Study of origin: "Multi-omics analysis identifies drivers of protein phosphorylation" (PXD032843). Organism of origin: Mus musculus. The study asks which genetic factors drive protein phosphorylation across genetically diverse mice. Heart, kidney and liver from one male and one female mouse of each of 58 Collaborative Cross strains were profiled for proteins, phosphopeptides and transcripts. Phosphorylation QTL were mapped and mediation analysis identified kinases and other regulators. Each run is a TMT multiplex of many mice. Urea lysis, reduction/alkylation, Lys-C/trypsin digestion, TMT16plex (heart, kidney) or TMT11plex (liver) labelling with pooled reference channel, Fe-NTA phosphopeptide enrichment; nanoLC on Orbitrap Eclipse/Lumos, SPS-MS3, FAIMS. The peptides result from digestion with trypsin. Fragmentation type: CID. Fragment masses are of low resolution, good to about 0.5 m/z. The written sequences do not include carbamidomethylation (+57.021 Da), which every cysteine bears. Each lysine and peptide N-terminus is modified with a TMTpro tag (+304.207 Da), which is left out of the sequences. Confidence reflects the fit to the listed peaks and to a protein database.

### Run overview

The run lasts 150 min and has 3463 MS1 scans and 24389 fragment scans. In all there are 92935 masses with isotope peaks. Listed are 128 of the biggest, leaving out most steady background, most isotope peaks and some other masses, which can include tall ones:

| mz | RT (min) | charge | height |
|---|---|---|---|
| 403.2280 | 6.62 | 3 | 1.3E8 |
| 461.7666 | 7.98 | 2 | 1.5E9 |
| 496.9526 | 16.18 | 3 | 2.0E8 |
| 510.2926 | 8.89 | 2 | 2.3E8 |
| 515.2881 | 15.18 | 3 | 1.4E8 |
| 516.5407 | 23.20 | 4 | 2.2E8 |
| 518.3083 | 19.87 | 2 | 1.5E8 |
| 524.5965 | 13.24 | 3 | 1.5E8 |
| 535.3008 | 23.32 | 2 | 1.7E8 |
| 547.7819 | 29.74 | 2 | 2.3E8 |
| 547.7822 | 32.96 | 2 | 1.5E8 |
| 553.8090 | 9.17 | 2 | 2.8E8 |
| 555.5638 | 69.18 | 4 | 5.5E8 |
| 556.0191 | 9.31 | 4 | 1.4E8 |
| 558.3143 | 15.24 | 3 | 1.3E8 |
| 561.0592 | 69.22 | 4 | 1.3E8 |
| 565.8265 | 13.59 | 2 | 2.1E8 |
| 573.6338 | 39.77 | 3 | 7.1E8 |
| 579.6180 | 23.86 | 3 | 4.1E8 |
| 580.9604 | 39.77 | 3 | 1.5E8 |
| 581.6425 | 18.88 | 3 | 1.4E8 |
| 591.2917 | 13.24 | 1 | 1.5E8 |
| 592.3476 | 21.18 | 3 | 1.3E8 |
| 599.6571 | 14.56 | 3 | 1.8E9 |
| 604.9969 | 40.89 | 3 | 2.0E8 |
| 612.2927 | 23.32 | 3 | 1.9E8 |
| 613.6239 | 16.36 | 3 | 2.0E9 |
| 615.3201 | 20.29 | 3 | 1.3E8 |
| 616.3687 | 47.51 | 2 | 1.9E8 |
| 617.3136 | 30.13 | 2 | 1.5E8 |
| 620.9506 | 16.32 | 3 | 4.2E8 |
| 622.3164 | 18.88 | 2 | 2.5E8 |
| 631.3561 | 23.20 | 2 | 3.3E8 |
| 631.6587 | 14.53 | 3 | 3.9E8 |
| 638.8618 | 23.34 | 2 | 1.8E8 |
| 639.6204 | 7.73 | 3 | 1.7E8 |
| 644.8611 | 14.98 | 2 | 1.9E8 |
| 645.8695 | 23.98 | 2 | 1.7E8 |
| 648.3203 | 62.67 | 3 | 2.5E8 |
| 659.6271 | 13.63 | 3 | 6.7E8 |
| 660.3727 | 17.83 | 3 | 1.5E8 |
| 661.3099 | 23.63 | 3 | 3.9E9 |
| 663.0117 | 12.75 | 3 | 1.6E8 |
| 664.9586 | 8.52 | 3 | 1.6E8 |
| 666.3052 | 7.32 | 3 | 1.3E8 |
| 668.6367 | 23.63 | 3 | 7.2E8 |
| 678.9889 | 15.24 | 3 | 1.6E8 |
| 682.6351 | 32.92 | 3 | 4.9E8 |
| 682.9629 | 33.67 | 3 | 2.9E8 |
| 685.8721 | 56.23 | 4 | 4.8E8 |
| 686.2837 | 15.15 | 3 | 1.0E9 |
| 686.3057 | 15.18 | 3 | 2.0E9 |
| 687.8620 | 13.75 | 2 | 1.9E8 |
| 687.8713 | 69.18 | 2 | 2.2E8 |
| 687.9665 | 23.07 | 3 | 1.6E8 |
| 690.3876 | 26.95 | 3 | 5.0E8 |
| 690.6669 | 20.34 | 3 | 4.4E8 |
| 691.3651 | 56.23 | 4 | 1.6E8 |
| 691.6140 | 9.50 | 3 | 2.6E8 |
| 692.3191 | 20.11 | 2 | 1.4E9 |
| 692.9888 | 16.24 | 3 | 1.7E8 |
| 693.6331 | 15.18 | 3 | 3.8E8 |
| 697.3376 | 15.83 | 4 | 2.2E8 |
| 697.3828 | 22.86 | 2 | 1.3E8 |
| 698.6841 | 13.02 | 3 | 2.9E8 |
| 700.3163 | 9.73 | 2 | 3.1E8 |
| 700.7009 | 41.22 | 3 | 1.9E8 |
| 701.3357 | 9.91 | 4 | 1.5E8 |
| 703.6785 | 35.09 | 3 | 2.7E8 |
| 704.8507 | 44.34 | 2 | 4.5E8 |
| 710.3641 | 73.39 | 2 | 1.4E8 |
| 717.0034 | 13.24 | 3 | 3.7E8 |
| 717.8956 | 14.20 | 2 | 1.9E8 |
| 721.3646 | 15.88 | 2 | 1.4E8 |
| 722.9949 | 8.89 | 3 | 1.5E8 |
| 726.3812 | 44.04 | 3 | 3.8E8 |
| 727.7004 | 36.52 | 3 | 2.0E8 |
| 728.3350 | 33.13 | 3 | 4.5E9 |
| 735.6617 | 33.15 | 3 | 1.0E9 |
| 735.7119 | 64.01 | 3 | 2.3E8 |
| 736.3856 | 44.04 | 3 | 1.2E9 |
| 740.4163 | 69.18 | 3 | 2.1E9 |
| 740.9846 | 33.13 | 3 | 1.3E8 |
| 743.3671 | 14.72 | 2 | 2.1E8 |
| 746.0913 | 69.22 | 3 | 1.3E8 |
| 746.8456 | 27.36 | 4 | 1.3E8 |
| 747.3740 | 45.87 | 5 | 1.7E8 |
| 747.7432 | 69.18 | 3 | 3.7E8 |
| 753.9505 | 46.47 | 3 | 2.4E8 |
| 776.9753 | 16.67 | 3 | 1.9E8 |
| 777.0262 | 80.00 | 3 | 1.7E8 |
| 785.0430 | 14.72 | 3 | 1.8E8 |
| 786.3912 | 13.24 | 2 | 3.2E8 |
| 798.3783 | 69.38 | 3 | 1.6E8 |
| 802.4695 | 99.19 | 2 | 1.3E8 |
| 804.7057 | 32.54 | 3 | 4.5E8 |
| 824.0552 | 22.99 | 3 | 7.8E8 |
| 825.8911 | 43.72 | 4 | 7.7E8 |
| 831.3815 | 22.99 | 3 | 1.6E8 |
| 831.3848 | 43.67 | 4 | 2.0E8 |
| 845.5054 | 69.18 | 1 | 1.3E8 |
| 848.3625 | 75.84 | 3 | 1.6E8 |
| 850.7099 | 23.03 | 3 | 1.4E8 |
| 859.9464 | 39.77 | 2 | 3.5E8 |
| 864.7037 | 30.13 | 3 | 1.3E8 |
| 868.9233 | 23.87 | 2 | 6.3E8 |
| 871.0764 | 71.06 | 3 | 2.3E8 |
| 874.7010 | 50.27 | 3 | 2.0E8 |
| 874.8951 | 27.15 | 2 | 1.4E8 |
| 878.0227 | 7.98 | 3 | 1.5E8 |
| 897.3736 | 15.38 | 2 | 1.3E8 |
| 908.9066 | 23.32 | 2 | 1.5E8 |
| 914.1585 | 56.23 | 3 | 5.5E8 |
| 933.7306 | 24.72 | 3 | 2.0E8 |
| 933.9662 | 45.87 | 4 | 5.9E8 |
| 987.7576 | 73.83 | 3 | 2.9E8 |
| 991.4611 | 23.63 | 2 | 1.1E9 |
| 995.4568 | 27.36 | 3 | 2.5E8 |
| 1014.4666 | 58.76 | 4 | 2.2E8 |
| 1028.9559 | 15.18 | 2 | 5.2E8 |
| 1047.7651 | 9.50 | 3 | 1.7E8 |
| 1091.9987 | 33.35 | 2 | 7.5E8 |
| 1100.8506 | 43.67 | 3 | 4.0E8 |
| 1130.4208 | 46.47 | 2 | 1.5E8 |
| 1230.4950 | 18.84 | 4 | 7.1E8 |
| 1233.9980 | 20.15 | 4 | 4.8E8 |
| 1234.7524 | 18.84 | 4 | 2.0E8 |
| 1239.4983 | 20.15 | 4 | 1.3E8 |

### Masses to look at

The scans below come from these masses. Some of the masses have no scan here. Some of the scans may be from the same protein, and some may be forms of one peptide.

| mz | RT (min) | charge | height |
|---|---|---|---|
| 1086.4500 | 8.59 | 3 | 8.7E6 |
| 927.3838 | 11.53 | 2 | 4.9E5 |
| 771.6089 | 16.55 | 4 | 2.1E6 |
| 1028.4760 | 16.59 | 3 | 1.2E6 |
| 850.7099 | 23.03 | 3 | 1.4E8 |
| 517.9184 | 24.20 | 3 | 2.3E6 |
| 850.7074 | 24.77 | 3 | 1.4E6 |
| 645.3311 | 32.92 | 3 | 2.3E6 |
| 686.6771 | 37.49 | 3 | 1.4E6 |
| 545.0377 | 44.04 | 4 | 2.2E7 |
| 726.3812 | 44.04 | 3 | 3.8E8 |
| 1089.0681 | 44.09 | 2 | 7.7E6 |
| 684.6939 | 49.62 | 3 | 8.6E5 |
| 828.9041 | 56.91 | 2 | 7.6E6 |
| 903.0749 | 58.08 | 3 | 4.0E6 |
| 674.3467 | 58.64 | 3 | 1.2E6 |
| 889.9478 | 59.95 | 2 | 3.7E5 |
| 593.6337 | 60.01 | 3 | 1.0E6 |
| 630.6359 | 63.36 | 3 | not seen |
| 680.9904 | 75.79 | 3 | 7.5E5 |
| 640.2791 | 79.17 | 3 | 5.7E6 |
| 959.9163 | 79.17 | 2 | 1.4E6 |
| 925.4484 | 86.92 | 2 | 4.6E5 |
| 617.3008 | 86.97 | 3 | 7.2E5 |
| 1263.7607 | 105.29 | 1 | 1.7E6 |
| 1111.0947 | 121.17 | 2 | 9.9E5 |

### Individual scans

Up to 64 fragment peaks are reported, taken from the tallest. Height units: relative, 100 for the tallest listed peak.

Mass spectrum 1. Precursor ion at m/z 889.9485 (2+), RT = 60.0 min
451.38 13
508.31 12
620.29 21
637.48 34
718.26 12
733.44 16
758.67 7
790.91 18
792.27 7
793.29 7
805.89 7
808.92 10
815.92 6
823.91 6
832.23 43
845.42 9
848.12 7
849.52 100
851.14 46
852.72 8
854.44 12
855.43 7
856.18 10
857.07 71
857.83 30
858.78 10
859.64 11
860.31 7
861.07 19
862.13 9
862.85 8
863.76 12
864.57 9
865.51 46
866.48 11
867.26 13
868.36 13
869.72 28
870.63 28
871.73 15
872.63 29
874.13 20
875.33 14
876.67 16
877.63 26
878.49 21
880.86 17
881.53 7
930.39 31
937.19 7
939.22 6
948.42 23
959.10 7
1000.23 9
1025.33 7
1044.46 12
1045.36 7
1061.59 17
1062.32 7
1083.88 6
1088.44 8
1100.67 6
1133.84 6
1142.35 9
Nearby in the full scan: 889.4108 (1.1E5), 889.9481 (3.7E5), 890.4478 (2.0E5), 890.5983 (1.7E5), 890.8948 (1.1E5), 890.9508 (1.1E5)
Candidate sequences:
1. S(+79.97)MDLVPDEGK: high, 99%
Peak identities: 849.52 = y5, 832.23 = b5-H3PO4, 637.48 = y3, 930.39 = b5, 948.42 = y6, 620.29 = b3-H3PO4 or y3-NH3, 880.86 = p-H2O^2+, 1061.59 = y7, 733.44 = b4-H3PO4, 451.38 = y1, 1044.46 = b7-H3PO4, 508.31 = y2, 718.26 = b3, 1142.35 = b7, 1045.36 = b7-H3PO4 M+1

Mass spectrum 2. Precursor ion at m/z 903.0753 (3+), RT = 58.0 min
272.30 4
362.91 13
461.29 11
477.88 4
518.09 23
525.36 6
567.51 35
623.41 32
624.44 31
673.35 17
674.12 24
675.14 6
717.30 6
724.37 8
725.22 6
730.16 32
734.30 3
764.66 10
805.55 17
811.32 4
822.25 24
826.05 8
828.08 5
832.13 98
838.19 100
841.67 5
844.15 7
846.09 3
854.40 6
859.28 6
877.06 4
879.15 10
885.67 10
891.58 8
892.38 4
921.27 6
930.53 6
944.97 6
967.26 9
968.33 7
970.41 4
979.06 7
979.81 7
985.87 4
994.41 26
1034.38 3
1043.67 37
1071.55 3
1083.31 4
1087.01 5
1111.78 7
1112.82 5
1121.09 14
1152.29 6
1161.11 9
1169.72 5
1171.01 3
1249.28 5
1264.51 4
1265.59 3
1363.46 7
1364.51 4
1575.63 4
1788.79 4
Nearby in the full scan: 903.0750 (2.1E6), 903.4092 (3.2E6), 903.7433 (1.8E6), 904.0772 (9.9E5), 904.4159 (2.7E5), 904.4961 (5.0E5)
Candidate sequences:
1. RPPS(+79.97)PDVIVLS(+79.97)DSEQPSS(+79.97)PR: medium, 70%
2. RPPS(+79.97)PDVIVLSDS(+79.97)EQPSS(+79.97)PR: very low, 10%
3. RPPS(+79.97)PDVIVLS(+79.97)DSEQPS(+79.97)SPR: very low, 5%
Peak identities (best match): 567.51 = b7^2+, 623.41 = y5, 730.16 = b10^2+, 994.41 = b15-H3PO4^2+, 822.25 = b4 or b12-H3PO4^2+, 518.09 = b6^2+ or b7-H3PO4^2+, 673.35 = b9^2+ or y11-NH3^2+, 362.91 = b4-H3PO4^2+, 461.29 = b1, 764.66 = b11-H3PO4^2+, 885.67 = y15-H2O^2+, 967.26 = y8, 724.37 = b4-H3PO4, 1363.46 = y12-H3PO4, 979.06 = b14^2+, 525.36 = y5-H3PO4, 1169.72 = b18-H3PO4^2+, 1249.28 = y10, 272.30 = y2, 1575.63 = y14-H3PO4, 1264.51 = y11-H3PO4, 1364.51 = y12-H3PO4 M+1, 1788.79 = y15, 1265.59 = y11-H3PO4 M+1, 734.30 = y6-NH3, 1034.38 = b6, 846.09 = y15-H3PO4^2+

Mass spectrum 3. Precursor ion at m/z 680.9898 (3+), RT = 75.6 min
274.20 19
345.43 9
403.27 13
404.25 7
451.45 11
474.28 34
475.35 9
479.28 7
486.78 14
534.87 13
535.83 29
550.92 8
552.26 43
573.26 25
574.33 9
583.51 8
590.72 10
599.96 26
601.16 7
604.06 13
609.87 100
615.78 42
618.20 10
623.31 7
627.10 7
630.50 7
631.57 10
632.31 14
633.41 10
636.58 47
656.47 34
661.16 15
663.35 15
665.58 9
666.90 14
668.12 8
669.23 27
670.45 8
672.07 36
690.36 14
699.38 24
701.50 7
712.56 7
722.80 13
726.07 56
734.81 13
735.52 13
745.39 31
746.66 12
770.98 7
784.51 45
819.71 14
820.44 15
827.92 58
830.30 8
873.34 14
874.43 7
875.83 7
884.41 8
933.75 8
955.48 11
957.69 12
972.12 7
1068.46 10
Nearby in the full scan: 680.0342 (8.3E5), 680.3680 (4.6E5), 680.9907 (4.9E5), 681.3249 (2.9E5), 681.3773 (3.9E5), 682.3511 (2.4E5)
Candidate sequences:
1. SSS(+79.97)LES(+79.97)LQTAVAEVR: very low, 35%
2. SS(+79.97)SLES(+79.97)LQTAVAEVR: very low, 25%
3. S(+79.97)SSLES(+79.97)LQTAVAEVR: very low, 20%
Peak identities (best match): 726.07 = b10-H2O^2+, 784.51 = b11^2+, 474.28 = y4, 745.39 = y7, 535.83 = b7-H3PO4^2+, 599.96 = b8-H3PO4^2+, 573.26 = y5, 699.38 = b9^2+, 274.20 = y2, 873.34 = y8, 734.81 = b10^2+, 735.52 = b11-H3PO4^2+, 403.27 = y3, 618.20 = a3, 574.33 = y5 M+1, 475.35 = y4 M+1, 884.41 = b13^2+, 770.98 = b12-H3PO4^2+, 479.28 = b2, 874.43 = y8 M+1

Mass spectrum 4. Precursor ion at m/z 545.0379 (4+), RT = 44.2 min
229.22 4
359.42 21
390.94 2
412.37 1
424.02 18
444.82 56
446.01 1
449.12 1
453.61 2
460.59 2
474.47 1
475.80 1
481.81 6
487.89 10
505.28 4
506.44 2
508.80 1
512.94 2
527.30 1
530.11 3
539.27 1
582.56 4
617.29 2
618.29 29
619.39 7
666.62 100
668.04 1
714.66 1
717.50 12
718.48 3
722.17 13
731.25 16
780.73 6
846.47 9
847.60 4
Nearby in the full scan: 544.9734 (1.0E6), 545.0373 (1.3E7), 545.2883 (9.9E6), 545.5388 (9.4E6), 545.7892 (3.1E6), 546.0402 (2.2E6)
Candidate sequences:
1. EALVEPASES(+79.97)PRPALAR: fairly high, 90%
2. EALVEPAS(+79.97)ESPRPALAR: very low, 10%
Peak identities (best match): 666.62 = y12^2+, 444.82 = y12^3+, 618.29 = b3 or y11^2+, 359.42 = y3 or b4^2+, 424.02 = b5^2+, 731.25 = y13^2+ or y14-H3PO4^2+, 722.17 = y13-H2O^2+ or y13-NH3^2+, 717.50 = b4, 487.89 = y13^3+, 846.47 = b5, 847.60 = b5 M+1, 505.28 = b2, 229.22 = y2-NH3, 582.56 = y10^2+, 718.48 = b4 M+1, 617.29 = y12-H3PO4^2+, 390.94 = y7^2+, 506.44 = b2 M+1

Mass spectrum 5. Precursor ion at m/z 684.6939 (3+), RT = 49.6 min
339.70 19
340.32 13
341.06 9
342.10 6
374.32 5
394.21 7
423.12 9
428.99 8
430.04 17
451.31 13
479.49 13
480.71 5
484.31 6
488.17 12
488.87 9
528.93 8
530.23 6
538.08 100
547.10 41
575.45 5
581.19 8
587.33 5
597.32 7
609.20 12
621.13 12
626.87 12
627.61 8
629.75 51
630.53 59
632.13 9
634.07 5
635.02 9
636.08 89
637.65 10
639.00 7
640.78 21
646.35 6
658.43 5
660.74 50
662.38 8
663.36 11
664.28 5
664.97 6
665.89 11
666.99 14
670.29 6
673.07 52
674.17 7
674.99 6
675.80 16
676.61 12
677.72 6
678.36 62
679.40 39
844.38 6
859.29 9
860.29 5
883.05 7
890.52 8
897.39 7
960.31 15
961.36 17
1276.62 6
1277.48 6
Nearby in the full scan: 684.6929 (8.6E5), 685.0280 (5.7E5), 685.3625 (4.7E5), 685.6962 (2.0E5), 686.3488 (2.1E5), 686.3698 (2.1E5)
Candidate sequences:
1. PTASSGSTVTT(+79.97)PPPLVR: fairly high, 85%
Peak identities: 538.08 = b9-H2O^2+, 678.36 = y6, 547.10 = b9^2+, 339.70 = y6^2+, 960.31 = y8, 488.17 = b8-H2O^2+, 859.29 = y7, 581.19 = y5 or y10^2+, 597.32 = b10^2+, 639.00 = b11-H3PO4^2+, 530.23 = y9^2+, 484.31 = y4, 1277.48 = b11-H3PO4 M+1, 1276.62 = b11-H3PO4, 575.45 = y11-H3PO4^2+, 374.32 = a1, 860.29 = y7 M+1

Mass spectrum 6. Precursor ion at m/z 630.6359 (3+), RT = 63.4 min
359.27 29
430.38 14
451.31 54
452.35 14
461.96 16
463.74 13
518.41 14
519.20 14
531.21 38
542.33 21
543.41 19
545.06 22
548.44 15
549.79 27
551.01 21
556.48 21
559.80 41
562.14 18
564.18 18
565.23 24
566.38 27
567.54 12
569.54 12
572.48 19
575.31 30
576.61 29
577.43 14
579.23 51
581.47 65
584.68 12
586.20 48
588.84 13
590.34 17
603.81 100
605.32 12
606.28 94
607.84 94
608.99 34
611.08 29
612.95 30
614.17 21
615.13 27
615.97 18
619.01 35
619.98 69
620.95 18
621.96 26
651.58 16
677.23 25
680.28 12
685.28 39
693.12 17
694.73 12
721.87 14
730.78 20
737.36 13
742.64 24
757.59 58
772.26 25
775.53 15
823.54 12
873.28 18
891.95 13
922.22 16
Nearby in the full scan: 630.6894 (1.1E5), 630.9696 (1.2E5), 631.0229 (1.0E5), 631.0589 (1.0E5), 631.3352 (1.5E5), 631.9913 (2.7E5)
Candidate sequences:
1. GGS(+79.97)ADPVDYLTASPR: fairly high, 90%
Peak identities: 757.59 = b12-H2O^2+, 586.20 = b3, 559.80 = y10^2+, 531.21 = y5, 359.27 = y3, 772.26 = b5, 542.33 = b8^2+, 730.78 = b11^2+, 461.96 = y8^2+, 430.38 = y4, 680.28 = b10^2+

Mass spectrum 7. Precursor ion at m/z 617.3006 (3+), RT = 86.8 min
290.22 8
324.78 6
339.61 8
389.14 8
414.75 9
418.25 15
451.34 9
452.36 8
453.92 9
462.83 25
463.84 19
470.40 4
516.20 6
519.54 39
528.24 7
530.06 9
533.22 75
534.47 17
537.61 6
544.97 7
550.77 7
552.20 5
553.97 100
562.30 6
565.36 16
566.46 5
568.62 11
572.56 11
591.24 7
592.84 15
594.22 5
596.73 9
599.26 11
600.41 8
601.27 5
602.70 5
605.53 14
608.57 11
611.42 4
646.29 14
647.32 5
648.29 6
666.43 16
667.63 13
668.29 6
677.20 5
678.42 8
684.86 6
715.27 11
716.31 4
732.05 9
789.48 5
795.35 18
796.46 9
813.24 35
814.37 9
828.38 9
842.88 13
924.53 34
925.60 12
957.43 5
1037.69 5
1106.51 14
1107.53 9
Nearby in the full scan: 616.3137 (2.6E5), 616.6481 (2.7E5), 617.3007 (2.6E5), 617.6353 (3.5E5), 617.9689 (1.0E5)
Candidate sequences:
1. FLTEELS(+79.97)LDQDR: high, 99%
Peak identities: 553.97 = b7-H3PO4^2+, 533.22 = y4, 519.54 = b6^2+, 813.24 = y6, 924.53 = b5, 795.35 = b4 or y6-H2O, 565.36 = b2, 666.43 = b3, 592.84 = y9^2+, 418.25 = y3, 1106.51 = b7-H3PO4, 646.29 = y5, 925.60 = b5 M+1, 414.75 = y7-H3PO4^2+, 732.05 = b10-H3PO4^2+, 814.37 = y6 M+1, 828.38 = y7-H3PO4, 1107.53 = b7-H3PO4 M+1, 290.22 = y2, 528.24 = y8^2+, 516.20 = y4-NH3, 1037.69 = b6, 602.70 = b7^2+, 647.32 = y5 M+1, 789.48 = b11-H3PO4^2+, 957.43 = y8-H3PO4, 566.46 = b2 M+1

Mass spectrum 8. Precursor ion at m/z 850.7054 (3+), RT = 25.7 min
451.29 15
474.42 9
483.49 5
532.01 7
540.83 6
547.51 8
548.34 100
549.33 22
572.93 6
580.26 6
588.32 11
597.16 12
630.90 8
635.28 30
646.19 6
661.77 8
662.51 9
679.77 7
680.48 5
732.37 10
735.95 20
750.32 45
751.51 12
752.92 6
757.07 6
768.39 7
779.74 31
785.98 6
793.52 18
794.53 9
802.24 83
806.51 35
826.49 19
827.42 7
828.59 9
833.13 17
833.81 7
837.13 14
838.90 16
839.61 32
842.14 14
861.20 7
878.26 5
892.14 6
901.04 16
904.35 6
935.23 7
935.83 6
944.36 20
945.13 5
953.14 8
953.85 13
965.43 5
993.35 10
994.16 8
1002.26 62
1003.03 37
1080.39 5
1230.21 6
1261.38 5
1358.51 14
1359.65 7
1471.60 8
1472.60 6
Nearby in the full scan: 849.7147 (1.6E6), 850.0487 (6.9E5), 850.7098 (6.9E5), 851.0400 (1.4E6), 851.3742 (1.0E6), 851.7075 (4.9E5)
Candidate sequences:
1. SAS(+79.97)SDTS(+79.97)EELNSQDSPK: very low, 15%
2. SASS(+79.97)DTS(+79.97)EELNSQDSPK: very low, 15%
3. SAS(+79.97)S(+79.97)DTSEELNSQDSPK: very low, 15%
4. SAS(+79.97)SDT(+79.97)SEELNSQDSPK: very low, 10%
Peak identities (best match): 548.34 = y2, 1002.26 = b15^2+ or b7-H3PO4, 750.32 = y4, 635.28 = y3, 549.33 = y2 M+1, 793.52 = b11^2+, 901.04 = b13^2+, 451.29 = y1, 1358.51 = b9, 837.13 = b12^2+, 751.51 = y4 M+1, 597.16 = y8^2+, 588.32 = y8-NH3^2+ or y8-H2O^2+, 732.37 = y4-H2O, 953.14 = b15-H3PO4^2+, 1471.60 = b10, 630.90 = b9-H3PO4^2+, 679.77 = b9^2+, 1359.65 = b9 M+1, 1472.60 = b10 M+1, 965.43 = y6

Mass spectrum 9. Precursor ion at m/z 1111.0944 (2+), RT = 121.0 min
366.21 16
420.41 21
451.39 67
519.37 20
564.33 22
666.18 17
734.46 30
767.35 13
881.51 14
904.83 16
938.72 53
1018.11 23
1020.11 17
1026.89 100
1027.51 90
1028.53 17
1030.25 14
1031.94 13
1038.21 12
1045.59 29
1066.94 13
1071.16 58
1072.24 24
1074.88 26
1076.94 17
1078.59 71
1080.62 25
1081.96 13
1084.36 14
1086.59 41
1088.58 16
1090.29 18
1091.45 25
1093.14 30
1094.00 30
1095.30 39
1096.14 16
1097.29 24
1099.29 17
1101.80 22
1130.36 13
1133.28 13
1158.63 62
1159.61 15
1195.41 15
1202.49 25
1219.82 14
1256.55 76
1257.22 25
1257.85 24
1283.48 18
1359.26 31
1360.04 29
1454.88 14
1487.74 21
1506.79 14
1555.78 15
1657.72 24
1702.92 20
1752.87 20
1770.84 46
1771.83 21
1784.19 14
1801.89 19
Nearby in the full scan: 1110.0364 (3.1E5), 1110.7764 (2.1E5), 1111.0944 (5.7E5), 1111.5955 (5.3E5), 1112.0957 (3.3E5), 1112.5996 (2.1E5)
Candidate sequences:
1. DAALMVT(+79.97)NDGATILK: very low, 30%
2. DAALMVTNDGAT(+79.97)ILK: very low, 15%
Peak identities (best match): 451.39 = y1, 1770.84 = b14, 1086.59 = b7, 1657.72 = b13, 564.33 = y2, 1771.83 = b14 M+1, 420.41 = b1, 1752.87 = b14-H2O, 1801.89 = y14

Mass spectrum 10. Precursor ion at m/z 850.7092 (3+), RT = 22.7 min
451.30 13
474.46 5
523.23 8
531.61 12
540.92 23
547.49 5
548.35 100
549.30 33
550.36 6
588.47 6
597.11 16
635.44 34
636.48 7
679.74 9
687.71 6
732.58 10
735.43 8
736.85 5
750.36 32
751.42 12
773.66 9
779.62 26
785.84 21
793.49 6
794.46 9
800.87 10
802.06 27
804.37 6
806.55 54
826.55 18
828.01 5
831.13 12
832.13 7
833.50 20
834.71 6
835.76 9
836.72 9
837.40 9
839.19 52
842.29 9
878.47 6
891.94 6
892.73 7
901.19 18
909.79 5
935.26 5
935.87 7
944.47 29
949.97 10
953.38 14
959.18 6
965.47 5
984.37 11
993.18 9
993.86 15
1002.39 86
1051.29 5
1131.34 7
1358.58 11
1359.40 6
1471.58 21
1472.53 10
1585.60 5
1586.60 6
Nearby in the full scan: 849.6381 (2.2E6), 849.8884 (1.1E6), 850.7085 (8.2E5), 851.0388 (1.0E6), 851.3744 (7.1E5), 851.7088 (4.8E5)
Candidate sequences:
1. SASS(+79.97)DTS(+79.97)EELNSQDSPK: low, 40%
2. SASS(+79.97)DT(+79.97)SEELNSQDSPK: very low, 15%
3. SASSDT(+79.97)S(+79.97)EELNSQDSPK: very low, 15%
4. SAS(+79.97)SDTS(+79.97)EELNSQDSPK: very low, 10%
Peak identities (best match): 548.35 = y2, 635.44 = y3, 549.30 = y2 M+1, 750.36 = y4, 1471.58 = b10, 901.19 = b13^2+, 597.11 = y8^2+, 953.38 = b15-H3PO4^2+, 451.30 = y1, 751.42 = y4 M+1, 1358.58 = b9, 1472.53 = b10 M+1, 836.72 = b12^2+, 679.74 = b9^2+, 636.48 = y3 M+1, 891.94 = b13-H2O^2+, 550.36 = b3, 1359.40 = b9 M+1, 804.37 = a5, 878.47 = y5, 793.49 = b11^2+, 1586.60 = b11 M+1, 1585.60 = b11, 965.47 = y6, 828.01 = b12-H2O^2+

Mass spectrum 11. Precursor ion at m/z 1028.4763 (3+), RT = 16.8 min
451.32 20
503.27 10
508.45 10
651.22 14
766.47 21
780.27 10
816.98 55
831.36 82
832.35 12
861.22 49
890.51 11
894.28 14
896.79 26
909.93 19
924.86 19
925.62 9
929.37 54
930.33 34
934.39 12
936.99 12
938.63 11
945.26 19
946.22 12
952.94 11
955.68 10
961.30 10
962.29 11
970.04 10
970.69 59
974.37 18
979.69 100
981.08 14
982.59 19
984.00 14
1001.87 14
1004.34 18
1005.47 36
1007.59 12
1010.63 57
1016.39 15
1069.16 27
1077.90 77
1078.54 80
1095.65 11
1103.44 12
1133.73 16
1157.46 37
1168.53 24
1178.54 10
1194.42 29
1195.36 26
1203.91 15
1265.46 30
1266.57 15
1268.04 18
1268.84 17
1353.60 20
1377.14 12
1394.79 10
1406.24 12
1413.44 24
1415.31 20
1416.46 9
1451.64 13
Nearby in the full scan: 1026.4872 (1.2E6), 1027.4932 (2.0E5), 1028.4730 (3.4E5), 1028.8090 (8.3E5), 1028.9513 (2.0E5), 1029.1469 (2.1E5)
Candidate sequences:
1. S(+79.97)EQAEPPAAADTHEAGDQNEAEK: high, 99%
Peak identities: 831.36 = b5-H3PO4, 1077.90 = y18^2+, 816.98 = y12^2+, 929.37 = b5, 861.22 = b14-H3PO4^2+, 1005.47 = y6-NH3, 930.33 = b5 M+1, 1265.46 = y9 or b9, 1194.42 = y8 or b8, 766.47 = y11^2+, 451.32 = y1, 1353.60 = b11-H3PO4, 924.86 = b16-H3PO4^2+, 945.26 = y15^2+ or b15^2+, 982.59 = b17-H3PO4^2+, 909.93 = y14^2+ or b14^2+, 1268.04 = b22-H3PO4^2+, 1004.34 = y6-H2O, 974.37 = b16^2+, 651.22 = y3, 981.08 = y16^2+, 894.28 = y5, 1451.64 = b11, 832.35 = b5-H3PO4 M+1, 1103.44 = b19-H3PO4^2+, 1095.65 = b18^2+, 780.27 = y4, 503.27 = b2-H3PO4

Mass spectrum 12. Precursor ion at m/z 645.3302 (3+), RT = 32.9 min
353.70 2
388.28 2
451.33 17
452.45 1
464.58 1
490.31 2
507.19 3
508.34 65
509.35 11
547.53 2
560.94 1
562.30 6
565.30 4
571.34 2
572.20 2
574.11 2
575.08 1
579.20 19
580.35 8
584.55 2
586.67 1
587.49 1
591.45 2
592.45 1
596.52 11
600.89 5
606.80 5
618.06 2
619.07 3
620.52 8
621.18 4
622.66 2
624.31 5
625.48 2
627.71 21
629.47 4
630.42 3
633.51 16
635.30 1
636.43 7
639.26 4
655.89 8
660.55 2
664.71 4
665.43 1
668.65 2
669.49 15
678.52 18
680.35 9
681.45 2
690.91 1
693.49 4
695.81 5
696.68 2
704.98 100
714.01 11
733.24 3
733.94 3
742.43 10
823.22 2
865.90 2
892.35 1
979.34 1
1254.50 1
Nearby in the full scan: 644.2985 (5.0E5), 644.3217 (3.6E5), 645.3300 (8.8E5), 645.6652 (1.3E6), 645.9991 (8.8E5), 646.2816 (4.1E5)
Candidate sequences:
1. YSTSSSS(+79.97)GLTAGK: very low, 25%
2. YSTSS(+79.97)SSGLTAGK: very low, 20%
3. YS(+79.97)TSSSSGLTAGK: very low, 15%
4. YSTSSS(+79.97)SGLTAGK: very low, 15%
Peak identities (best match): 704.98 = b11-H2O^2+, 508.34 = y2, 627.71 = b9^2+, 579.20 = y3, 678.52 = b10^2+, 451.33 = y1, 669.49 = b10-H2O^2+, 714.01 = b11^2+, 596.52 = y9^2+, 742.43 = b12^2+, 680.35 = y4, 580.35 = y3 M+1, 693.49 = b12-H3PO4^2+, 629.47 = b10-H3PO4^2+, 664.71 = b11-H3PO4^2+, 490.31 = y2-H2O, 681.45 = y4 M+1, 452.45 = y1 M+1, 1254.50 = b9

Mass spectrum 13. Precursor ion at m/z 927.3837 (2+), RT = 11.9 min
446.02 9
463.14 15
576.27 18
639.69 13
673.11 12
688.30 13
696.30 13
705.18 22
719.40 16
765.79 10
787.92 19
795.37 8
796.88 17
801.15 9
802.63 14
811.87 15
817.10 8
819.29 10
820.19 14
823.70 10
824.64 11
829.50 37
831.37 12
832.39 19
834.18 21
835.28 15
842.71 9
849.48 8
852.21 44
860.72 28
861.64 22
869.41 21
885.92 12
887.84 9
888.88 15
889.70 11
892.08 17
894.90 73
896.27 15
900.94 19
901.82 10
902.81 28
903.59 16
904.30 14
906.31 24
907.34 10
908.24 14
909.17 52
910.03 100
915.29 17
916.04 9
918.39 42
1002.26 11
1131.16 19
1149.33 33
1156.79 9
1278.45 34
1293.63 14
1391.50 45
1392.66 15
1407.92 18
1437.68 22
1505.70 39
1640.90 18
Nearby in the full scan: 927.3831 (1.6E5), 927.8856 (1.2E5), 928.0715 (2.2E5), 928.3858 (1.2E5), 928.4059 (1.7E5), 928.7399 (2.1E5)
Candidate sequences:
1. S(+79.97)ASSDTSEELNSQD: fairly high, 95%
Peak identities: 1391.50 = b10, 918.39 = p-H2O^2+, 1505.70 = b11, 1278.45 = b9, 1149.33 = b8, 705.18 = y6, 834.18 = y7, 832.39 = b5, 576.27 = y5, 915.29 = b6-H2O, 463.14 = y4, 1392.66 = b10 M+1, 904.30 = y8-NH3, 1293.63 = b10-H3PO4, 688.30 = y6-NH3, 1002.26 = b7-H2O, 446.02 = y4-NH3

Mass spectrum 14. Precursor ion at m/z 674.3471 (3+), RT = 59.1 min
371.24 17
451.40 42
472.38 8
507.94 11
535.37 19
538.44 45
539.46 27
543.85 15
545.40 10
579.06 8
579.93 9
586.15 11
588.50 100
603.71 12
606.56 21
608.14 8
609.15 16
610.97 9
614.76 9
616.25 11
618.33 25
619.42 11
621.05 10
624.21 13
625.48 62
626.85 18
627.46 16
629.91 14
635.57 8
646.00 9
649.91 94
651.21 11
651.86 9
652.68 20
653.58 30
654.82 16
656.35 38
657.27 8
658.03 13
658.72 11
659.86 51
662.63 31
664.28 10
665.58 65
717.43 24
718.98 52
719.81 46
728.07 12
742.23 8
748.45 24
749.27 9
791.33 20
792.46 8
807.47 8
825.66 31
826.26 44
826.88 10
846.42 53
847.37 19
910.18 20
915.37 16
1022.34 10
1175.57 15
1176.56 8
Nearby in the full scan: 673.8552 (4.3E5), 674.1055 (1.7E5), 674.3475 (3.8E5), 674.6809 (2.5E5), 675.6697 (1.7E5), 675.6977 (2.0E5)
Relative to scan 4, this peptide measures about 156.10 Da lighter. The peaks in common include that scan's b4 and b5. Moved by the same mass, divided by the ion's charge: scan 4's y12^2+ to 588.50 (y11^2+ here).
Candidate sequences:
1. EALVEPASES(+79.97)PRPALA: fairly high, 90%
2. EALVEPAS(+79.97)ESPRPALA: very low, 5%
Peak identities (best match): 588.50 = y11^2+, 846.42 = b5, 826.26 = b12^2+, 653.58 = y13-H3PO4^2+, 618.33 = b3, 717.43 = b4, 652.68 = y12^2+, 791.33 = y7, 910.18 = b14^2+, 847.37 = b5 M+1, 371.24 = y4, 1175.57 = y11, 624.21 = y6, 619.42 = b3 M+1, 616.25 = b9^2+, 1176.56 = y11 M+1, 579.06 = y11-H2O^2+, 792.46 = y7 M+1, 472.38 = b6^2+

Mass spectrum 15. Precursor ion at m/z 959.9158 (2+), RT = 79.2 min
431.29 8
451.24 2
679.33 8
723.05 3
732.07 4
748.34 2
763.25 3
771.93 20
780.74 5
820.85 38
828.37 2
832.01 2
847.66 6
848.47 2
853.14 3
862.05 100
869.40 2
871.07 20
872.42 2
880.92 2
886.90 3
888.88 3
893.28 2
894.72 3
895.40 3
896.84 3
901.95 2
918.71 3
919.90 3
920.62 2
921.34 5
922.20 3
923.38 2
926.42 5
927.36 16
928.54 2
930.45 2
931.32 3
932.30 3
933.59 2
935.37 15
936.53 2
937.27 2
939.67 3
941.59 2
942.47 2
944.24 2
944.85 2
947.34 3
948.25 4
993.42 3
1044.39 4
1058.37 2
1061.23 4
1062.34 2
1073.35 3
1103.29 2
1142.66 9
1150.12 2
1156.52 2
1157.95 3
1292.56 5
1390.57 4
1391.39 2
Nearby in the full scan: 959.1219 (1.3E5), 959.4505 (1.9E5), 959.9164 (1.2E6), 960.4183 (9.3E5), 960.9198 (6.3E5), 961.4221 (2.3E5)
Candidate sequences:
1. GS(+79.97)PHYFS(+79.97)PFRPY: high, 99%
Peak identities: 820.85 = b10^2+ or b11-H3PO4^2+, 771.93 = b10-H3PO4^2+, 1142.66 = b7-H3PO4, 679.33 = y5, 431.29 = b2-H3PO4, 926.42 = b5, 1292.56 = y10-H3PO4, 1390.57 = y10, 1073.35 = b6, 895.40 = y7-H3PO4, 993.42 = y7, 763.25 = b4, 1391.39 = y10 M+1, 1058.37 = y8-H3PO4, 748.34 = y6-H3PO4, 828.37 = b5-H3PO4

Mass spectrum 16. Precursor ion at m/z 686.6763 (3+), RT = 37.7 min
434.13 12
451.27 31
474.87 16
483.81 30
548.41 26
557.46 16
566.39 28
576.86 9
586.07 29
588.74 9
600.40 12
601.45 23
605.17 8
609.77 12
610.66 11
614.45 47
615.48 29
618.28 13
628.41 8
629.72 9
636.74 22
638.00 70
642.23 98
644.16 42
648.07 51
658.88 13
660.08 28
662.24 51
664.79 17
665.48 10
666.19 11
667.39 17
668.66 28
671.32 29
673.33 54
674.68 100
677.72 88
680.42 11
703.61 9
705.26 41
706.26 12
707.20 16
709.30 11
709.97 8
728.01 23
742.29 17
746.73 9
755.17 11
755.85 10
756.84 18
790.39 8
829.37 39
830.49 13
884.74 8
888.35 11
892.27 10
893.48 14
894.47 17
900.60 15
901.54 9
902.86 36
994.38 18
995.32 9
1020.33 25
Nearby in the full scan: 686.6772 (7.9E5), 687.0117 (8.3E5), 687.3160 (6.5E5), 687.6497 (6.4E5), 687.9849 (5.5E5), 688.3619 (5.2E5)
Candidate sequences:
1. SS(+79.97)SLEGFHSQYK: low, 40%
2. S(+79.97)SSLEGFHSQYK: very low, 35%
3. SSS(+79.97)LEGFHSQYK: very low, 20%
Peak identities (best match): 614.45 = y2, 829.37 = y4, 451.27 = y1, 483.81 = y5^2+, 586.07 = y7^2+, 566.39 = b8-H3PO4^2+, 742.29 = y3, 557.46 = y6^2+, 618.28 = a3, 658.88 = b9^2+, 830.49 = y4 M+1, 609.77 = b9-H3PO4^2+, 888.35 = b5, 790.39 = b5-H3PO4

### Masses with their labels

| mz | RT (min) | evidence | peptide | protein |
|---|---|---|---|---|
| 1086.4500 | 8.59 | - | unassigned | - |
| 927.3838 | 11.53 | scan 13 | S(+79.97)ASSDTSEELNSQD | Nherf1 |
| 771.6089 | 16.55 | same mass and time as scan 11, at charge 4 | S(+79.97)EQAEPPAAADTHEAGDQNEAEK | Nherf1 |
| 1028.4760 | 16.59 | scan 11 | S(+79.97)EQAEPPAAADTHEAGDQNEAEK | Nherf1 |
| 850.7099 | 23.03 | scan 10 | SASS(+79.97)DTS(+79.97)EELNSQDSPK (only a guess) | Nherf1, if the peptide is right |
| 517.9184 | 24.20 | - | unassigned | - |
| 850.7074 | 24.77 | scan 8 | SAS(+79.97)SDTS(+79.97)EELNSQDSPK (only a guess) | Nherf1, if the peptide is right |
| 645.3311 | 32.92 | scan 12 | YSTSSSS(+79.97)GLTAGK (only a guess) | Immt, if the peptide is right |
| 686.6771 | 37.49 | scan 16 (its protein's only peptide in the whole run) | SS(+79.97)SLEGFHSQYK (site uncertain) | Gab1 (rests on one peptide) |
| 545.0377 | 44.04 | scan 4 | EALVEPASES(+79.97)PRPALAR (site uncertain) | Nherf1 |
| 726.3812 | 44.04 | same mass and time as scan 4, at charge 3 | EALVEPASES(+79.97)PRPALAR (site uncertain) | Nherf1 |
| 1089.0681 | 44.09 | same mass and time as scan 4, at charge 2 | EALVEPASES(+79.97)PRPALAR (site uncertain) | Nherf1 |
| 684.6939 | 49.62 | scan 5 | PTASSGSTVTT(+79.97)PPPLVR | Gatad2a |
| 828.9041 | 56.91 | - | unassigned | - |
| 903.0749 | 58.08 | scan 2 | RPPS(+79.97)PDVIVLS(+79.97)DSEQPSS(+79.97)PR (site uncertain) | Gatad2a |
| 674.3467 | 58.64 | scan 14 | EALVEPASES(+79.97)PRPALA (site uncertain) | Nherf1 |
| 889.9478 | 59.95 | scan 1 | S(+79.97)MDLVPDEGK | Pard3b |
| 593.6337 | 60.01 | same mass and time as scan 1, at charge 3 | S(+79.97)MDLVPDEGK | Pard3b |
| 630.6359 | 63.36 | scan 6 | GGS(+79.97)ADPVDYLTASPR | Pard3b |
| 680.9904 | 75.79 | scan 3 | SSS(+79.97)LES(+79.97)LQTAVAEVR (only a guess) | Pard3b, if the peptide is right |
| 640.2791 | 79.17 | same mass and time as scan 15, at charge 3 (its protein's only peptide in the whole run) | GS(+79.97)PHYFS(+79.97)PFRPY | Srsf9 (rests on one peptide) |
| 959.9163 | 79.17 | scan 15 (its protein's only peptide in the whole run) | GS(+79.97)PHYFS(+79.97)PFRPY | Srsf9 (rests on one peptide) |
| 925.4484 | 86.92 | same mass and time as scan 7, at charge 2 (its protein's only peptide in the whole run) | FLTEELS(+79.97)LDQDR | Ddt (rests on one peptide) |
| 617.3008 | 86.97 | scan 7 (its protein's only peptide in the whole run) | FLTEELS(+79.97)LDQDR | Ddt (rests on one peptide) |
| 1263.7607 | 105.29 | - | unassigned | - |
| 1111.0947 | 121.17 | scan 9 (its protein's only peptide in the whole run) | DAALMVT(+79.97)NDGATILK (only a guess) | Cct2, if the peptide is right (rests on one peptide) |

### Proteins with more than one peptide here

- Scans 1 and 6: 2 peptides of Partitioning defective 3 homolog B (Pard3b, Q9CSB4). These scans cover residues 710-719 and 1086-1100 of its 1203 residues. Scan 3 may belong here too.
- Scans 2 and 5: 2 peptides of Transcriptional repressor p66 alpha (Gatad2a, Q8CHY6). These scans cover residues 93-112 and 175-191 of its 629 residues.
- Scans 4, 11, 13 and 14: 4 peptides of Na(+)/H(+) exchange regulatory cofactor NHE-RF1 (Nherf1, P70441). These scans cover residues 117-139 and 266-296 of its 355 residues. Scans 8 and 10 may belong here too.